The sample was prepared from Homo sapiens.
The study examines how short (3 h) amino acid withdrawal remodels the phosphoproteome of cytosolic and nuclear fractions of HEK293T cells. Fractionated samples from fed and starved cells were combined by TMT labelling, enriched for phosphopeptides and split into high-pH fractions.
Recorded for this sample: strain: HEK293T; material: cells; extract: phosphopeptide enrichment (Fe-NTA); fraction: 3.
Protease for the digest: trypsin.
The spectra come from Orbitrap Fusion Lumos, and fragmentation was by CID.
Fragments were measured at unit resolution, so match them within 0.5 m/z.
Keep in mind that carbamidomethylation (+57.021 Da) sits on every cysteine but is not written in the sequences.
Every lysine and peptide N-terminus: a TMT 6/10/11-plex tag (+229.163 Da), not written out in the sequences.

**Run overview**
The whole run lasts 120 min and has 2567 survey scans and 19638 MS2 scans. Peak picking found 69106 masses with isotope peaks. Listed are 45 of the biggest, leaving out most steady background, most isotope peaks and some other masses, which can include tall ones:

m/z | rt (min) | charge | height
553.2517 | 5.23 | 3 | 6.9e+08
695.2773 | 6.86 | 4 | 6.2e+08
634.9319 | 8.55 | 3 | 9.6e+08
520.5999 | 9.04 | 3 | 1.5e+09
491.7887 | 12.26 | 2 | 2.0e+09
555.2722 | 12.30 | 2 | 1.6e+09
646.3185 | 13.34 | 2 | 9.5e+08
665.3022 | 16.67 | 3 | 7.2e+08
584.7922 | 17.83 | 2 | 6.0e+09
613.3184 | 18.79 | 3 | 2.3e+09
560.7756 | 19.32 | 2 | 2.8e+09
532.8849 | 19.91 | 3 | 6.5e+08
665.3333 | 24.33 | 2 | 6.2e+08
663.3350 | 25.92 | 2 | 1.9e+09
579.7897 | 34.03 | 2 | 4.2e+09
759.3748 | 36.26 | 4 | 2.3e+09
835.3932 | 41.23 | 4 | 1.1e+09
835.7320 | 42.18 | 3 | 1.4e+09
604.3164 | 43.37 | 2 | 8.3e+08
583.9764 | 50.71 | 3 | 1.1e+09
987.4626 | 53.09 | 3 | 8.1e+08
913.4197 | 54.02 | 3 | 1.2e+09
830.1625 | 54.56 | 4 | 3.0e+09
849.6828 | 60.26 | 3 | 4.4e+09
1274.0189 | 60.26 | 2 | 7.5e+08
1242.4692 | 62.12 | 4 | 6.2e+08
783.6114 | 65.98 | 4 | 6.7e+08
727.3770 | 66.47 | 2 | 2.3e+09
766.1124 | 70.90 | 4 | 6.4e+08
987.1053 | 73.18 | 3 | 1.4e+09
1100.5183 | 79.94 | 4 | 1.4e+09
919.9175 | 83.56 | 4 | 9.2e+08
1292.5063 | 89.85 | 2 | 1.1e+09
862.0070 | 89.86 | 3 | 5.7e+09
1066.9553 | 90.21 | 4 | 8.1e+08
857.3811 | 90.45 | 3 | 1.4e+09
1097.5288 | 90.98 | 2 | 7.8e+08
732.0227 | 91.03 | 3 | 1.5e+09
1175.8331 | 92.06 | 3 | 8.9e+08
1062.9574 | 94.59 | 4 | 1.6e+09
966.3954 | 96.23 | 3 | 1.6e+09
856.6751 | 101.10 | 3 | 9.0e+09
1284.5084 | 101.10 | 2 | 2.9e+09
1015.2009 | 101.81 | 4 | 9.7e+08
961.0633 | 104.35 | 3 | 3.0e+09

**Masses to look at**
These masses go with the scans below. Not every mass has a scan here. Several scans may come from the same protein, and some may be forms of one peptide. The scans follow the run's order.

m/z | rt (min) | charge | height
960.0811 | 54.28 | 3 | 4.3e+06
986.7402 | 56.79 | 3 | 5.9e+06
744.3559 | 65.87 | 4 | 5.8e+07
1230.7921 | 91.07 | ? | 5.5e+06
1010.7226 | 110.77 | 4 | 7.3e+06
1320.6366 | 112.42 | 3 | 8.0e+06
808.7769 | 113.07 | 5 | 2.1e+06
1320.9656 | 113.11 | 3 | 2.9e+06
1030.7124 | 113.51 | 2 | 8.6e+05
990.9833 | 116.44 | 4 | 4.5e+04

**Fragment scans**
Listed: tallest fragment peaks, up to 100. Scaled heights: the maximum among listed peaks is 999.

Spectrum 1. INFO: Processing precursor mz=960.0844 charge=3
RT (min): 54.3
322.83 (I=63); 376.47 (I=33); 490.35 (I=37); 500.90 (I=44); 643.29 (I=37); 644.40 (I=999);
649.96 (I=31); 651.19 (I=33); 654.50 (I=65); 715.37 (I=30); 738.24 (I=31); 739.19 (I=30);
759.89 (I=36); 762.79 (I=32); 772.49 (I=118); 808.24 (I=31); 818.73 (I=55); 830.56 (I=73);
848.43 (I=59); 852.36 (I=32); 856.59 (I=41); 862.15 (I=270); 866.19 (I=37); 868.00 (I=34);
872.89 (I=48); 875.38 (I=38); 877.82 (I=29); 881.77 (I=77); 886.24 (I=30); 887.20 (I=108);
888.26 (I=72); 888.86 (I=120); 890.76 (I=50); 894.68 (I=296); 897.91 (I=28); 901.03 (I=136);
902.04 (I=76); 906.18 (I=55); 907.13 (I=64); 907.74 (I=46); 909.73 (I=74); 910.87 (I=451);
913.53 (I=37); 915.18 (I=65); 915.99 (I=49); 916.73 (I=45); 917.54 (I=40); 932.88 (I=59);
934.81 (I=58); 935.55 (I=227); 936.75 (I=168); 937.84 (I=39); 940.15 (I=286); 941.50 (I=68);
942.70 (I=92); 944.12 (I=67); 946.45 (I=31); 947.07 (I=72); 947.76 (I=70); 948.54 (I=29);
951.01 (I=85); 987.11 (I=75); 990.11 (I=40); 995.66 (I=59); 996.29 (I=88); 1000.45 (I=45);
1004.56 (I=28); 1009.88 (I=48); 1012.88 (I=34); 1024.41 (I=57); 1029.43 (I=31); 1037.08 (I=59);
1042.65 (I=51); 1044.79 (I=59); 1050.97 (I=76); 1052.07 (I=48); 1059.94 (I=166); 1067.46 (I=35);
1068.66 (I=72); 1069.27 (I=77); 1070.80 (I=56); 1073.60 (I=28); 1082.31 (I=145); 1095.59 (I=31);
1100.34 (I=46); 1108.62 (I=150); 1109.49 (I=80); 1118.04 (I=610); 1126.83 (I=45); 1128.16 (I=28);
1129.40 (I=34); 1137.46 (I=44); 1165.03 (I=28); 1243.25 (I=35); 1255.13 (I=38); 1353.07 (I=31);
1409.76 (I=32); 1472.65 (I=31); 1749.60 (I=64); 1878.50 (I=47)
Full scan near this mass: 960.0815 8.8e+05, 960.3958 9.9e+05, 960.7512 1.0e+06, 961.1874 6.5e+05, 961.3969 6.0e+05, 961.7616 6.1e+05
Call: CSSSSGGGS(+79.97)SGDEDGLELDGAPGGGK [medium] / CSSSSGGGSS(+79.97)GDEDGLELDGAPGGGK [very low]
Fragment annotation, taking the likeliest candidate: 376.47 (y1), 490.35 (y3), 644.40 (y5), 651.19 (b4), 715.37 (y6), 738.24 (b5), 772.49 (y7), 852.36 (b7), 875.38 (b16^2), 940.15 (b17^2), 996.29 (b18^2), 1000.45 (y9), 1042.65 (y20^2), 1082.31 (b20^2), 1118.04 (b21^2), 1749.60 (b16)

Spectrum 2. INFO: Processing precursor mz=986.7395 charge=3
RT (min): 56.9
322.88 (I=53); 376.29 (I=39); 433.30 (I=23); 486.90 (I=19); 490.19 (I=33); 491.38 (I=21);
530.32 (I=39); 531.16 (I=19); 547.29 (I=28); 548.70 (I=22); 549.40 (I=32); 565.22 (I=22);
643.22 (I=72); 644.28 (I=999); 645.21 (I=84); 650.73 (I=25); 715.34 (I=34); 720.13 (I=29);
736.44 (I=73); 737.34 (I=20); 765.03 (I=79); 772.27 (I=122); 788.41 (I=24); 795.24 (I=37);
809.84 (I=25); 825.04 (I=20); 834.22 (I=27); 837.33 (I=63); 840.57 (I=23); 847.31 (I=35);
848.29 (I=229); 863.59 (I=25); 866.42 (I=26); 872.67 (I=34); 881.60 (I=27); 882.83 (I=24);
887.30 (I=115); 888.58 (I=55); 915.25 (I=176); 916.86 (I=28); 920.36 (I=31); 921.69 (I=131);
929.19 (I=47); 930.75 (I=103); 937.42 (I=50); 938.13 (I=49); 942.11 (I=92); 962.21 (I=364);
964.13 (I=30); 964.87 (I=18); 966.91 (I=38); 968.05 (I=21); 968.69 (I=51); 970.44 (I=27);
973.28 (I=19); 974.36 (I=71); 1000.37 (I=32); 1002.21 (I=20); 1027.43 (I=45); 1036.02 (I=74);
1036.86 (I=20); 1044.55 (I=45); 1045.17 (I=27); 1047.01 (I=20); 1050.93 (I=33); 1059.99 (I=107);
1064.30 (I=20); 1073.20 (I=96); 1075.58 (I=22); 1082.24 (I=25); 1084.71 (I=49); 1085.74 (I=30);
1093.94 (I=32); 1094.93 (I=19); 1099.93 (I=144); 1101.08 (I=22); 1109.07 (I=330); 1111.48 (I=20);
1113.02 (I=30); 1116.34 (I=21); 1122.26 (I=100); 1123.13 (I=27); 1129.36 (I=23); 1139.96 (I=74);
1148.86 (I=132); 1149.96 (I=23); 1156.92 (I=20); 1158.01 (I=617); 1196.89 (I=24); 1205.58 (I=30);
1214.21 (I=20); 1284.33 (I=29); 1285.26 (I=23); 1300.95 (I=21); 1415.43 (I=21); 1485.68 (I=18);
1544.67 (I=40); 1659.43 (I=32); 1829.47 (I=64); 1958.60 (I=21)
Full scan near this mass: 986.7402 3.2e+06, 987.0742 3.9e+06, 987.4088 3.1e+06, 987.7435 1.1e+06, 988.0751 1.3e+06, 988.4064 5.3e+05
Call: CSSSSGGGS(+79.97)S(+79.97)GDEDGLELDGAPGGGK [very low] / CSSSS(+79.97)GGGSS(+79.97)GDEDGLELDGAPGGGK [very low] / CSSS(+79.97)SGGGSS(+79.97)GDEDGLELDGAPGGGK [very low] / CSSSS(+79.97)GGGS(+79.97)SGDEDGLELDGAPGGGK [very low]
Fragment annotation, taking the likeliest candidate: 376.29 (y1), 433.30 (y2), 490.19 (y3), 547.29 (y4), 644.28 (y5), 645.21 (y5 iso1), 715.34 (y6), 720.13 (b5-H2O), 772.27 (y7 or y14^2), 795.24 (b6), 809.84 (b15-H3PO4^2), 834.22 (b7-H2O), 866.42 (b16-H3PO4^2), 887.30 (y8), 915.25 (b16^2), 930.75 (b17-H3PO4^2), 942.11 (y17^2), 1000.37 (y9), 1073.20 (b20-H3PO4^2 or y20-H2O^2), 1082.24 (y20^2), 1093.94 (b19^2), 1109.07 (b21-H3PO4^2), 1122.26 (b20^2), 1129.36 (y10), 1148.86 (b21-H2O^2 or y23-H3PO4^2), 1158.01 (b21^2), 1415.43 (b12), 1659.43 (b14), 1829.47 (b16), 1958.60 (b17)

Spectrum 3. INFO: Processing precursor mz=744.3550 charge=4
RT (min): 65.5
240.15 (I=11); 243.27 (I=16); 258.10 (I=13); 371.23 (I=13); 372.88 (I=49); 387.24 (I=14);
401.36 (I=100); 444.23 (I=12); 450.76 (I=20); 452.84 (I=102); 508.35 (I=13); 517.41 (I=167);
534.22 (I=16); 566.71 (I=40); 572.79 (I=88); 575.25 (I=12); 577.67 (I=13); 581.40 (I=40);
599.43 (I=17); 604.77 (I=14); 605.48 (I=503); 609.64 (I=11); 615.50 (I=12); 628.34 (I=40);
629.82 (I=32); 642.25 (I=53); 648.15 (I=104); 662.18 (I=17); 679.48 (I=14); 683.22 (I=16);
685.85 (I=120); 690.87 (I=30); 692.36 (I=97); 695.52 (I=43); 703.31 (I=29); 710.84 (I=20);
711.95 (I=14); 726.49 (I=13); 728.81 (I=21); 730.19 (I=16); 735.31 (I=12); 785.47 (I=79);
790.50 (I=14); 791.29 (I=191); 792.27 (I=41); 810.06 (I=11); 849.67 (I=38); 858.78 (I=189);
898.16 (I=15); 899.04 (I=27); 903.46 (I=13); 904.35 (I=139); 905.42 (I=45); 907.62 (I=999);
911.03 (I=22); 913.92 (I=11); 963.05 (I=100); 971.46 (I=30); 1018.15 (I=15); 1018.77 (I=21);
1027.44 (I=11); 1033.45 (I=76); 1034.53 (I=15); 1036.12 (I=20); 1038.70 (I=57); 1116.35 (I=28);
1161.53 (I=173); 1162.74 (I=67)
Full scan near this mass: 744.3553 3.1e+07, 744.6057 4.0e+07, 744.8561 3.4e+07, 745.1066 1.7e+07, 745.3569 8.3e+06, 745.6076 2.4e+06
Call: EESSELEQPFAQDTSS(+79.97)VGPDRK [medium] / EESSELEQPFAQDTS(+79.97)SVGPDRK [very low]
Fragment annotation, taking the likeliest candidate: 372.88 (y4^2), 401.36 (y5^2), 452.84 (b6^2), 517.41 (b7^2), 605.48 (y14^3), 628.34 (y9^2), 648.15 (y15^3), 685.85 (y10^2), 728.81 (y17^3), 785.47 (y12^2), 791.29 (b5), 792.27 (b5 iso1), 858.78 (y13^2 or y14-H3PO4^2), 904.35 (b6), 905.42 (b6 iso1), 907.62 (y14^2), 911.03 (b14^2), 971.46 (y15^2), 1033.45 (b7), 1034.53 (b7 iso1), 1038.70 (b17-H3PO4^2), 1161.53 (b8)

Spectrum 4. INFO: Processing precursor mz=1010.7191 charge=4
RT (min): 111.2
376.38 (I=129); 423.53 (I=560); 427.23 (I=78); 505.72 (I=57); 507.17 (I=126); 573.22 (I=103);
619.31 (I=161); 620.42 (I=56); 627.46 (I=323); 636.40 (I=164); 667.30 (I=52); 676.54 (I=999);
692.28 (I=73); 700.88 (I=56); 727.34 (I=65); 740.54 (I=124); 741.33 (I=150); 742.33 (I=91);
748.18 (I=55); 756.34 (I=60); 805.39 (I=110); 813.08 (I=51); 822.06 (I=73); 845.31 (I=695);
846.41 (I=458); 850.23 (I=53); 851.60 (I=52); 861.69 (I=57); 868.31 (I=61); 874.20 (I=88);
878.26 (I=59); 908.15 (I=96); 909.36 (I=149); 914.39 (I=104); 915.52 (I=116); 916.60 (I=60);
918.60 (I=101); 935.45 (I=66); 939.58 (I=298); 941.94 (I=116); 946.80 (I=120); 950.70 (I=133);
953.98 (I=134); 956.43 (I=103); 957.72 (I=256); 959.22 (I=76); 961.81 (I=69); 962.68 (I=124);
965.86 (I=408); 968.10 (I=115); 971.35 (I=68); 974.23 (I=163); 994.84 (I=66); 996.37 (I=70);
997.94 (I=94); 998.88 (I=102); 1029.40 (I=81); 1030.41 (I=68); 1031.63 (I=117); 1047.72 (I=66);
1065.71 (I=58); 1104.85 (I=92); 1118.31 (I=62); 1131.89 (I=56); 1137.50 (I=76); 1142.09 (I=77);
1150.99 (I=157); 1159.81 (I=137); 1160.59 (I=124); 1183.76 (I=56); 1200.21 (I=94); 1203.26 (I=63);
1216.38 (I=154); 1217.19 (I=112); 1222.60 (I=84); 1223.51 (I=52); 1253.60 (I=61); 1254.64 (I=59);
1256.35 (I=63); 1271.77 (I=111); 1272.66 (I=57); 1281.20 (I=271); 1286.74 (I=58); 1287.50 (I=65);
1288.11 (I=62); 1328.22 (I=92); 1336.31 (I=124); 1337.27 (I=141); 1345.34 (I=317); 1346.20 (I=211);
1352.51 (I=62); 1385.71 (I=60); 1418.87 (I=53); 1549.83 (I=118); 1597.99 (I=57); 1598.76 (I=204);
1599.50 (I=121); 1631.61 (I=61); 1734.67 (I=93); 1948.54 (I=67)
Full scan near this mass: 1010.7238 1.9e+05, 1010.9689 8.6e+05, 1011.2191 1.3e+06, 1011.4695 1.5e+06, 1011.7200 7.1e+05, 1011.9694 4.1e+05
Call: ETINNLDTS(+79.97)SS(+79.97)DFTILQEIEEPSLEPENEK [very low] / ETINNLDTSS(+79.97)S(+79.97)DFTILQEIEEPSLEPENEK [very low] / ETINNLDT(+79.97)SSS(+79.97)DFTILQEIEEPSLEPENEK [very low] / ETINNLDTS(+79.97)S(+79.97)SDFTILQEIEEPSLEPENEK [very low]
Fragment annotation, taking the likeliest candidate: 376.38 (y1), 423.53 (y5^2), 573.22 (b3), 619.31 (y3), 620.42 (y3 iso1), 636.40 (y9^2), 700.88 (y10^2), 748.18 (y4), 822.06 (y12^2), 845.31 (y5), 846.41 (y5 iso1), 914.39 (b6), 950.70 (y14^2), 956.43 (y6-H2O), 965.86 (b15-H3PO4^2), 974.23 (y6), 997.94 (y15-H2O^2), 1029.40 (b7), 1150.99 (b18-H3PO4^2), 1253.60 (y9-H2O), 1271.77 (y9 or b20-H3PO4^2), 1286.74 (b10-H3PO4), 1336.31 (b21-H3PO4^2), 1734.67 (y27^2)

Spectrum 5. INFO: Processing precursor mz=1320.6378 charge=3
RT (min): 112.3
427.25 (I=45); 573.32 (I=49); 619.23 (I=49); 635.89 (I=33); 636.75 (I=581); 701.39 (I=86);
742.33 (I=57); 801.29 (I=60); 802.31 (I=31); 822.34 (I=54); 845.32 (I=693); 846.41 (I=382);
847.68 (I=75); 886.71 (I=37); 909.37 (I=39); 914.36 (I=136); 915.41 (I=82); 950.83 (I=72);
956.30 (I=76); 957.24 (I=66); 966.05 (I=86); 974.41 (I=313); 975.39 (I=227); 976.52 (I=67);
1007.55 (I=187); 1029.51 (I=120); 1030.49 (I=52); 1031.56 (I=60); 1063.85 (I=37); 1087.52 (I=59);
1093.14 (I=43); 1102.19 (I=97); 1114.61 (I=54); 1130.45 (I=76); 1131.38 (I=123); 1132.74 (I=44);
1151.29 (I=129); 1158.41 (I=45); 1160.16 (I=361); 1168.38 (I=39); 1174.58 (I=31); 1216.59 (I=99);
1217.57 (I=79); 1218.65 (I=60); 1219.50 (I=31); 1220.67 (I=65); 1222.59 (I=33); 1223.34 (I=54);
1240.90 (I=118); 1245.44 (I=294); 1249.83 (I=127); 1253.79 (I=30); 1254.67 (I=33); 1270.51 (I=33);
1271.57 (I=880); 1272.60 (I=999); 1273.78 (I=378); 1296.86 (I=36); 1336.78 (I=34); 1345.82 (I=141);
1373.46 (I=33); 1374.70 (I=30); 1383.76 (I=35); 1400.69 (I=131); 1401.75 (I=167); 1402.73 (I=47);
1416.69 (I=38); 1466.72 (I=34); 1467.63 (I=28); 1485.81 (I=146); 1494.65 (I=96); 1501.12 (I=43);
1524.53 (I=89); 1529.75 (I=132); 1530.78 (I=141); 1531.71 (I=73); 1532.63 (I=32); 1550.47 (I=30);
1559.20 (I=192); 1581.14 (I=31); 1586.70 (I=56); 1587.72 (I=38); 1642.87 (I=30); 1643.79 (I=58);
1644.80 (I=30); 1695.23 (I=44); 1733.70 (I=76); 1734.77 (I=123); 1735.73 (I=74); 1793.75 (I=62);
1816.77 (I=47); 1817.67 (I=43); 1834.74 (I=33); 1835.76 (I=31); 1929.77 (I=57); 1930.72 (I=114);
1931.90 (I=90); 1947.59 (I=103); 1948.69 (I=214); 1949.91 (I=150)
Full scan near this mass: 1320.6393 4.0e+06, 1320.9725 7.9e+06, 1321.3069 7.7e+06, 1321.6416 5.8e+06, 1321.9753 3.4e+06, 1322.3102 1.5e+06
Call: ETINNLDTSS(+79.97)SDFTILQEIEEPSLEPENEK [low] / ETINNLDTSSS(+79.97)DFTILQEIEEPSLEPENEK [very low] / ETINNLDTS(+79.97)SSDFTILQEIEEPSLEPENEK [very low]
Fragment annotation, taking the likeliest candidate: 573.32 (b3), 619.23 (y3), 636.75 (y9^2), 801.29 (b5), 802.31 (b5 iso1), 845.32 (y5), 846.41 (y5 iso1), 914.36 (b6), 915.41 (b6 iso1), 974.41 (y6), 975.39 (y6 iso1), 1029.51 (b7), 1030.49 (b7 iso1), 1087.52 (y7), 1130.45 (b8), 1174.58 (y8), 1245.44 (y19^2), 1271.57 (y9), 1373.46 (b11-H3PO4), 1400.69 (y10), 1529.75 (y11), 1586.70 (b12), 1587.72 (b12 iso1), 1642.87 (y12), 1733.70 (b13), 1816.77 (b14-H2O), 1834.74 (b14), 1835.76 (b14 iso1), 1929.77 (b15-H2O), 1930.72 (b15-NH3), 1931.90 (b15-NH3 iso1), 1947.59 (b15)

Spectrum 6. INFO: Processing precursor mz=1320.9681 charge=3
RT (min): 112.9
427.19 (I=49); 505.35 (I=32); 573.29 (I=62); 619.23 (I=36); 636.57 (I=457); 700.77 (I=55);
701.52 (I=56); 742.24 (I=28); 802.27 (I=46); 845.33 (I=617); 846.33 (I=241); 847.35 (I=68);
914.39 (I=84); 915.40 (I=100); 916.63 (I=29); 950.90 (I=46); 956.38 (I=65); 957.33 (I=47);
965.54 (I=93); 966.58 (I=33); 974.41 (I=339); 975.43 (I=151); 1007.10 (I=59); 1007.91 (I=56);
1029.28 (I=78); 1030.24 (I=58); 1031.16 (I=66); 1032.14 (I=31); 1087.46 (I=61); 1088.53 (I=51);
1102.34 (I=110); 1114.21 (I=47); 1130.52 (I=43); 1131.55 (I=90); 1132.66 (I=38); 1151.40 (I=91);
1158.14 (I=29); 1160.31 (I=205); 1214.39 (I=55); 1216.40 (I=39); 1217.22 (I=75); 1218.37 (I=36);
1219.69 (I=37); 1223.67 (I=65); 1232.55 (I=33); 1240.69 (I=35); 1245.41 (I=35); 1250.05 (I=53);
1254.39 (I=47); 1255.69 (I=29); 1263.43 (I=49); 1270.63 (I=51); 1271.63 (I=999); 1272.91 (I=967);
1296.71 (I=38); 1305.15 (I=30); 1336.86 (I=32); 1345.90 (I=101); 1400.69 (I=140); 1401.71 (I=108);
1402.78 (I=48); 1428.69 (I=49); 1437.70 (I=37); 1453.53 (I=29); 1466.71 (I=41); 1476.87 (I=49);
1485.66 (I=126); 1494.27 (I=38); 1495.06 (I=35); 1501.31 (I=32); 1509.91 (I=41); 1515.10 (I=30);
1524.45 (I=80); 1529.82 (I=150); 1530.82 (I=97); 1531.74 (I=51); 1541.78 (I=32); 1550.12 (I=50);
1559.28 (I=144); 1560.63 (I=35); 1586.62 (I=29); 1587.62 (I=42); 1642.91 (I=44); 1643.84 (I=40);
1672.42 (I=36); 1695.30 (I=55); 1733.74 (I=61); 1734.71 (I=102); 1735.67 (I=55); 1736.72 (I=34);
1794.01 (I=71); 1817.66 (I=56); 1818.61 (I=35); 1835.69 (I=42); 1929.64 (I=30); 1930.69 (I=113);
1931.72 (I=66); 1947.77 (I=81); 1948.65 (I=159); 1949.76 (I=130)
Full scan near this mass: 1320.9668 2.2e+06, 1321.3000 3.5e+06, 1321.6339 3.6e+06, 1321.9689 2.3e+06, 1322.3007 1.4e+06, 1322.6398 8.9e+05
Call: ETINN(+0.98)LDTSSS(+79.97)DFTILQEIEEPSLEPENEK [low] / ETIN(+0.98)NLDTSSS(+79.97)DFTILQEIEEPSLEPENEK [low]
Fragment annotation, taking the likeliest candidate: 505.35 (y2), 573.29 (b3), 619.23 (y3), 636.57 (y9^2), 802.27 (b5), 845.33 (y5), 846.33 (y5 iso1), 915.40 (b6), 974.41 (y6), 975.43 (y6 iso1), 1007.10 (y15^2), 1087.46 (y7), 1088.53 (y7 iso1), 1114.21 (y17^2), 1131.55 (b8), 1132.66 (b8 iso1), 1151.40 (b18-H2O^2 or b18-NH3^2), 1160.31 (b18^2), 1271.63 (y9), 1296.71 (b21-H3PO4^2), 1345.90 (b21^2), 1400.69 (y10), 1401.71 (y10 iso1), 1437.70 (b23^2), 1485.66 (b24-H2O^2 or b24-NH3^2), 1494.27 (b24^2), 1509.91 (b25-H3PO4^2), 1529.82 (y11), 1530.82 (y11 iso1), 1587.62 (b12), 1642.91 (y12), 1643.84 (y12 iso1), 1734.71 (b13), 1735.67 (b13 iso1), 1835.69 (b14), 1930.69 (b15-H2O), 1931.72 (b15-H2O iso1), 1948.65 (b15), 1949.76 (b15 iso1)

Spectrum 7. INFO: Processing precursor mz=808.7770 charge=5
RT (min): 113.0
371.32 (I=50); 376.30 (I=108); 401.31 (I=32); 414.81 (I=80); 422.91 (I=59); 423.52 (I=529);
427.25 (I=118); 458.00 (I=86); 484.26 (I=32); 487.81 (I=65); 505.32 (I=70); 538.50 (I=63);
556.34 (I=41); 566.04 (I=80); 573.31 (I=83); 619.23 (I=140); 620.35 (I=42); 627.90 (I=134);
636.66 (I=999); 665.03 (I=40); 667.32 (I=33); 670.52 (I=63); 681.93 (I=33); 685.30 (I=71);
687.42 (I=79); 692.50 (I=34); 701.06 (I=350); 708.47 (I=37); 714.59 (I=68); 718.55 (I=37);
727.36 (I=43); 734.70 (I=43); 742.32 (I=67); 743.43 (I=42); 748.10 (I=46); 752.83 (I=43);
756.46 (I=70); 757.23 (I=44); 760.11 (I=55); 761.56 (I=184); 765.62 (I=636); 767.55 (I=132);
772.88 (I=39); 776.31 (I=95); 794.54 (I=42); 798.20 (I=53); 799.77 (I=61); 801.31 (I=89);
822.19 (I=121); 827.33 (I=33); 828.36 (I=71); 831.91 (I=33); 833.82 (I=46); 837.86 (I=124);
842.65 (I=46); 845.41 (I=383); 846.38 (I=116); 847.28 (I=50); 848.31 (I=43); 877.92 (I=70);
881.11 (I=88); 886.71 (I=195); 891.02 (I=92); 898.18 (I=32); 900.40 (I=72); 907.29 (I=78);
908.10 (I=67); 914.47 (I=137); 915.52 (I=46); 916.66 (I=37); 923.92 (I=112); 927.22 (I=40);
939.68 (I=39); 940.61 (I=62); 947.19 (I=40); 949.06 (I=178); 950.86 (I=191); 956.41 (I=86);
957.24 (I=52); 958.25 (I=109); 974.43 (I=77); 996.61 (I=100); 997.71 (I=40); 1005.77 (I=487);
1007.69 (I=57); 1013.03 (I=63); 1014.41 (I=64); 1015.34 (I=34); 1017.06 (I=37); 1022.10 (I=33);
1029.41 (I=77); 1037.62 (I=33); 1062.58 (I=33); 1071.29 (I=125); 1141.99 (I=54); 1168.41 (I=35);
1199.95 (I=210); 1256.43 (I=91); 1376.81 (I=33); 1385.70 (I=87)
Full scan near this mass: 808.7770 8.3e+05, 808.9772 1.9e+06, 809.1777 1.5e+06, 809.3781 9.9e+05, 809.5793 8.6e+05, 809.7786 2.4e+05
Call: ETINNLDTS(+79.97)S(+79.97)SDFTILQEIEEPSLEPENEK [very low] / ETINNLDTS(+79.97)SS(+79.97)DFTILQEIEEPSLEPENEK [very low] / ETINNLDT(+79.97)S(+79.97)SSDFTILQEIEEPSLEPENEK [very low] / ETINNLDT(+79.97)SS(+79.97)SDFTILQEIEEPSLEPENEK [very low]
Fragment annotation, taking the likeliest candidate: 376.30 (y1), 423.52 (y5^2), 458.00 (b6^2), 505.32 (y2), 566.04 (b8^2), 573.31 (b3), 619.23 (y3), 620.35 (y3 iso1), 636.66 (y9^2), 687.42 (b4), 701.06 (y10^2), 765.62 (y11^2), 776.31 (b11^2), 801.31 (b5), 822.19 (y12^2), 845.41 (y5), 846.38 (y5 iso1), 914.47 (b6), 915.52 (b6 iso1), 956.41 (y6-H2O), 957.24 (y6-H2O iso1), 974.43 (y6), 1005.77 (b15-H2O^2), 1029.41 (b7), 1071.29 (b16^2), 1199.95 (b18^2), 1256.43 (b19^2)

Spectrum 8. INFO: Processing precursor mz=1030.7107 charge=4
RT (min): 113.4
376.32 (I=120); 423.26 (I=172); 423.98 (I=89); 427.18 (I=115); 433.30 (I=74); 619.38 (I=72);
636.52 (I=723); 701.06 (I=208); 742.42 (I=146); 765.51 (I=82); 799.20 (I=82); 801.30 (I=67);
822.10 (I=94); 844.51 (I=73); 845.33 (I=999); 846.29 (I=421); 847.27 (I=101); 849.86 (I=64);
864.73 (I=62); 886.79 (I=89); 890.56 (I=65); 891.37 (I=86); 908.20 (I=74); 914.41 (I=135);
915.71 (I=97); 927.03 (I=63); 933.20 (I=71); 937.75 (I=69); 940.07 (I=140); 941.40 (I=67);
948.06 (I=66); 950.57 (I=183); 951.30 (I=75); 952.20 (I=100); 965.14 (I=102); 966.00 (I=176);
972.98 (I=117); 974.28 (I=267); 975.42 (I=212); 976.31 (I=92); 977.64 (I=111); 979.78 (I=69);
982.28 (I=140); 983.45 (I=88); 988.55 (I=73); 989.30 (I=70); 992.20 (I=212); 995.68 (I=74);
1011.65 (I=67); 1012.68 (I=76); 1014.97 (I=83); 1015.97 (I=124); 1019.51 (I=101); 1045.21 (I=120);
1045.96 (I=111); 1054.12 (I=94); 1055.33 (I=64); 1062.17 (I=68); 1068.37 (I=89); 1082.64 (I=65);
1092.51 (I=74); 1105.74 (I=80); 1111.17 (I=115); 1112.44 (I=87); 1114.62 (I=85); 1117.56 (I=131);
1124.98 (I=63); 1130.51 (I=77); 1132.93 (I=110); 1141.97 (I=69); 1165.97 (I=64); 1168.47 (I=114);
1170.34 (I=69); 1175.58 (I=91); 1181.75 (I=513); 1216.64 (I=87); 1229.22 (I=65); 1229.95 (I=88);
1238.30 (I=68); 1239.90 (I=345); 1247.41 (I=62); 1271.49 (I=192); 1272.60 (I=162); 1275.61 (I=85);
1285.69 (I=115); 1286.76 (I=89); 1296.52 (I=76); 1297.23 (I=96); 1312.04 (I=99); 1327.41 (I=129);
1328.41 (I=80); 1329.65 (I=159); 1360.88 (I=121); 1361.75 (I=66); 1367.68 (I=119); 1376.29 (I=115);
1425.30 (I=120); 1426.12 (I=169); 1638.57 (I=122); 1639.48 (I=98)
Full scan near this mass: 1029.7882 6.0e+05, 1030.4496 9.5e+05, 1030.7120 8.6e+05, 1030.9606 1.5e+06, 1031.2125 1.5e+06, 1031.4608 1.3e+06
Call: ETINNLDTS(+79.97)S(+79.97)S(+79.97)DFTILQEIEEPSLEPENEK [very low] / ETINNLDTS(+79.97)SS(+79.97)DFT(+79.97)ILQEIEEPSLEPENEK [very low] / ETINNLDTSS(+79.97)S(+79.97)DFT(+79.97)ILQEIEEPSLEPENEK [very low] / ETINNLDTS(+79.97)S(+79.97)SDFT(+79.97)ILQEIEEPSLEPENEK [very low]
Fragment annotation, taking the likeliest candidate: 376.32 (y1), 423.26 (y5^2), 619.38 (y3), 636.52 (y9^2), 765.51 (y11^2), 801.30 (b5), 822.10 (y12^2), 845.33 (y5), 846.29 (y5 iso1), 914.41 (b6), 950.57 (y14^2), 974.28 (y6), 975.42 (y6 iso1), 1062.17 (b16-H3PO4^2), 1111.17 (b16^2), 1112.44 (b8-H2O), 1130.51 (b8), 1165.97 (b17-H2O^2), 1239.90 (b18^2), 1271.49 (y9), 1272.60 (y9 iso1), 1360.88 (b20^2), 1376.29 (b21-H3PO4^2), 1425.30 (b21^2), 1638.57 (b25^2)

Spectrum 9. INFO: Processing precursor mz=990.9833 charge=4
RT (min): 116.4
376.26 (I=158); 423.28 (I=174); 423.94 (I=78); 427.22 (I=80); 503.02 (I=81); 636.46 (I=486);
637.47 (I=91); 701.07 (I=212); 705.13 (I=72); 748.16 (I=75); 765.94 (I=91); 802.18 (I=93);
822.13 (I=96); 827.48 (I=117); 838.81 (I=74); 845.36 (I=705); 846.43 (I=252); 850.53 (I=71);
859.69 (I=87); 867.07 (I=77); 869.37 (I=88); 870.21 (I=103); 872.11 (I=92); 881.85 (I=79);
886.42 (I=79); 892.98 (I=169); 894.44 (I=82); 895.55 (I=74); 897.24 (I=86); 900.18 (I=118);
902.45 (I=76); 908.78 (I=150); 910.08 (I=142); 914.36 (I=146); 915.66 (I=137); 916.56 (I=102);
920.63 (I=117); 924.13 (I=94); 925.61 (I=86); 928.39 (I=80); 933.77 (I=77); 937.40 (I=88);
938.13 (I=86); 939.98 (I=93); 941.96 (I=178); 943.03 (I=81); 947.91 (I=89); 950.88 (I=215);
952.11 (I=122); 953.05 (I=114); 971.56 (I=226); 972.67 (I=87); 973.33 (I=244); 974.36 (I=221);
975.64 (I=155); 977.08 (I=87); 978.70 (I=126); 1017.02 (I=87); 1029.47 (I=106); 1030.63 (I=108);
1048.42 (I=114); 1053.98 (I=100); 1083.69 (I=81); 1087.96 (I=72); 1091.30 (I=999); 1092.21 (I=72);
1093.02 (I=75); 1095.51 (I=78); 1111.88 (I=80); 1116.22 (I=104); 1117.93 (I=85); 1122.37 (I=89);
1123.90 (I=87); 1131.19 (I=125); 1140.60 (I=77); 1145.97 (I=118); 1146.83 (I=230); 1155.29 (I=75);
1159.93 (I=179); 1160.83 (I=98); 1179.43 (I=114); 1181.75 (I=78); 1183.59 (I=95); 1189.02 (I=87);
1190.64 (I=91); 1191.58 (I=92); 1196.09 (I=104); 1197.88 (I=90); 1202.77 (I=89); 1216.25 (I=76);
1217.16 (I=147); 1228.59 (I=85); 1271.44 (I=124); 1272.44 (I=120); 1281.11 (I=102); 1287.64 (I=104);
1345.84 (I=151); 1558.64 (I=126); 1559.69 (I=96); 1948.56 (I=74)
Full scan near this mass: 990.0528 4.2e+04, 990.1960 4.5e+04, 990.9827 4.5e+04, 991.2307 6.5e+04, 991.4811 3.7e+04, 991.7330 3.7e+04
Call: ETINN(+0.98)LDT(+79.97)SSSDFTILQEIEEPSLEPENEK [very low] / ETIN(+0.98)NLDT(+79.97)SSSDFTILQEIEEPSLEPENEK [very low] / ETINNLDTSSS(+79.97)DFTILQEIEEPSLEPENEK as its M+1 isotope [very low]
Fragment annotation, taking the likeliest candidate: 376.26 (y1), 423.28 (y5^2), 636.46 (y9^2), 701.07 (y10^2), 748.16 (y4), 802.18 (b5), 827.48 (y5-H2O), 845.36 (y5), 846.43 (y5 iso1), 886.42 (y13^2), 1030.63 (b7), 1095.51 (b17^2), 1159.93 (b18^2), 1271.44 (y9), 1272.44 (y9 iso1), 1281.11 (b20^2), 1287.64 (b10-H3PO4), 1345.84 (b21^2), 1558.64 (b25^2 or b26-H3PO4^2)

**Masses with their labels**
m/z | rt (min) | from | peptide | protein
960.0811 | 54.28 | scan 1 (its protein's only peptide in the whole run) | CSSSSGGGS(+79.97)SGDEDGLELDGAPGGGK (site uncertain) | RCC2 (rests on one peptide)
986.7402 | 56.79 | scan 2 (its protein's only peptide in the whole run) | CSSSSGGGS(+79.97)S(+79.97)GDEDGLELDGAPGGGK (only a guess) | RCC2, if the peptide is right (rests on one peptide)
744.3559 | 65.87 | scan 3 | EESSELEQPFAQDTSS(+79.97)VGPDRK (site uncertain) | SAFB (or a close relative)
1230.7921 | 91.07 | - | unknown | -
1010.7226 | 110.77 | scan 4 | ETINNLDTS(+79.97)SS(+79.97)DFTILQEIEEPSLEPENEK (only a guess) | SAFB, if the peptide is right
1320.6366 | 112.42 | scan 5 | ETINNLDTSS(+79.97)SDFTILQEIEEPSLEPENEK (site uncertain) | SAFB
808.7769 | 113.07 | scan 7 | ETINNLDTS(+79.97)S(+79.97)SDFTILQEIEEPSLEPENEK (only a guess) | SAFB, if the peptide is right
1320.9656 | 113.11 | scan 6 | ETINN(+0.98)LDTSSS(+79.97)DFTILQEIEEPSLEPENEK (uncertain) | SAFB
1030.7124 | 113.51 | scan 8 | ETINNLDTS(+79.97)S(+79.97)S(+79.97)DFTILQEIEEPSLEPENEK (only a guess) | SAFB, if the peptide is right
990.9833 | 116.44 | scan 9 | ETINN(+0.98)LDT(+79.97)SSSDFTILQEIEEPSLEPENEK (only a guess) | SAFB, if the peptide is right

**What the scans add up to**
- Scans 3, 5 and 6: 2 peptides of Scaffold attachment factor B1 (SAFB, Q15424). These scans cover residues 187-216 and 232-253 of its 915 residues. 1 of the peptides could also come from a close relative. Scans 4, 7, 8 and 9 may belong here too.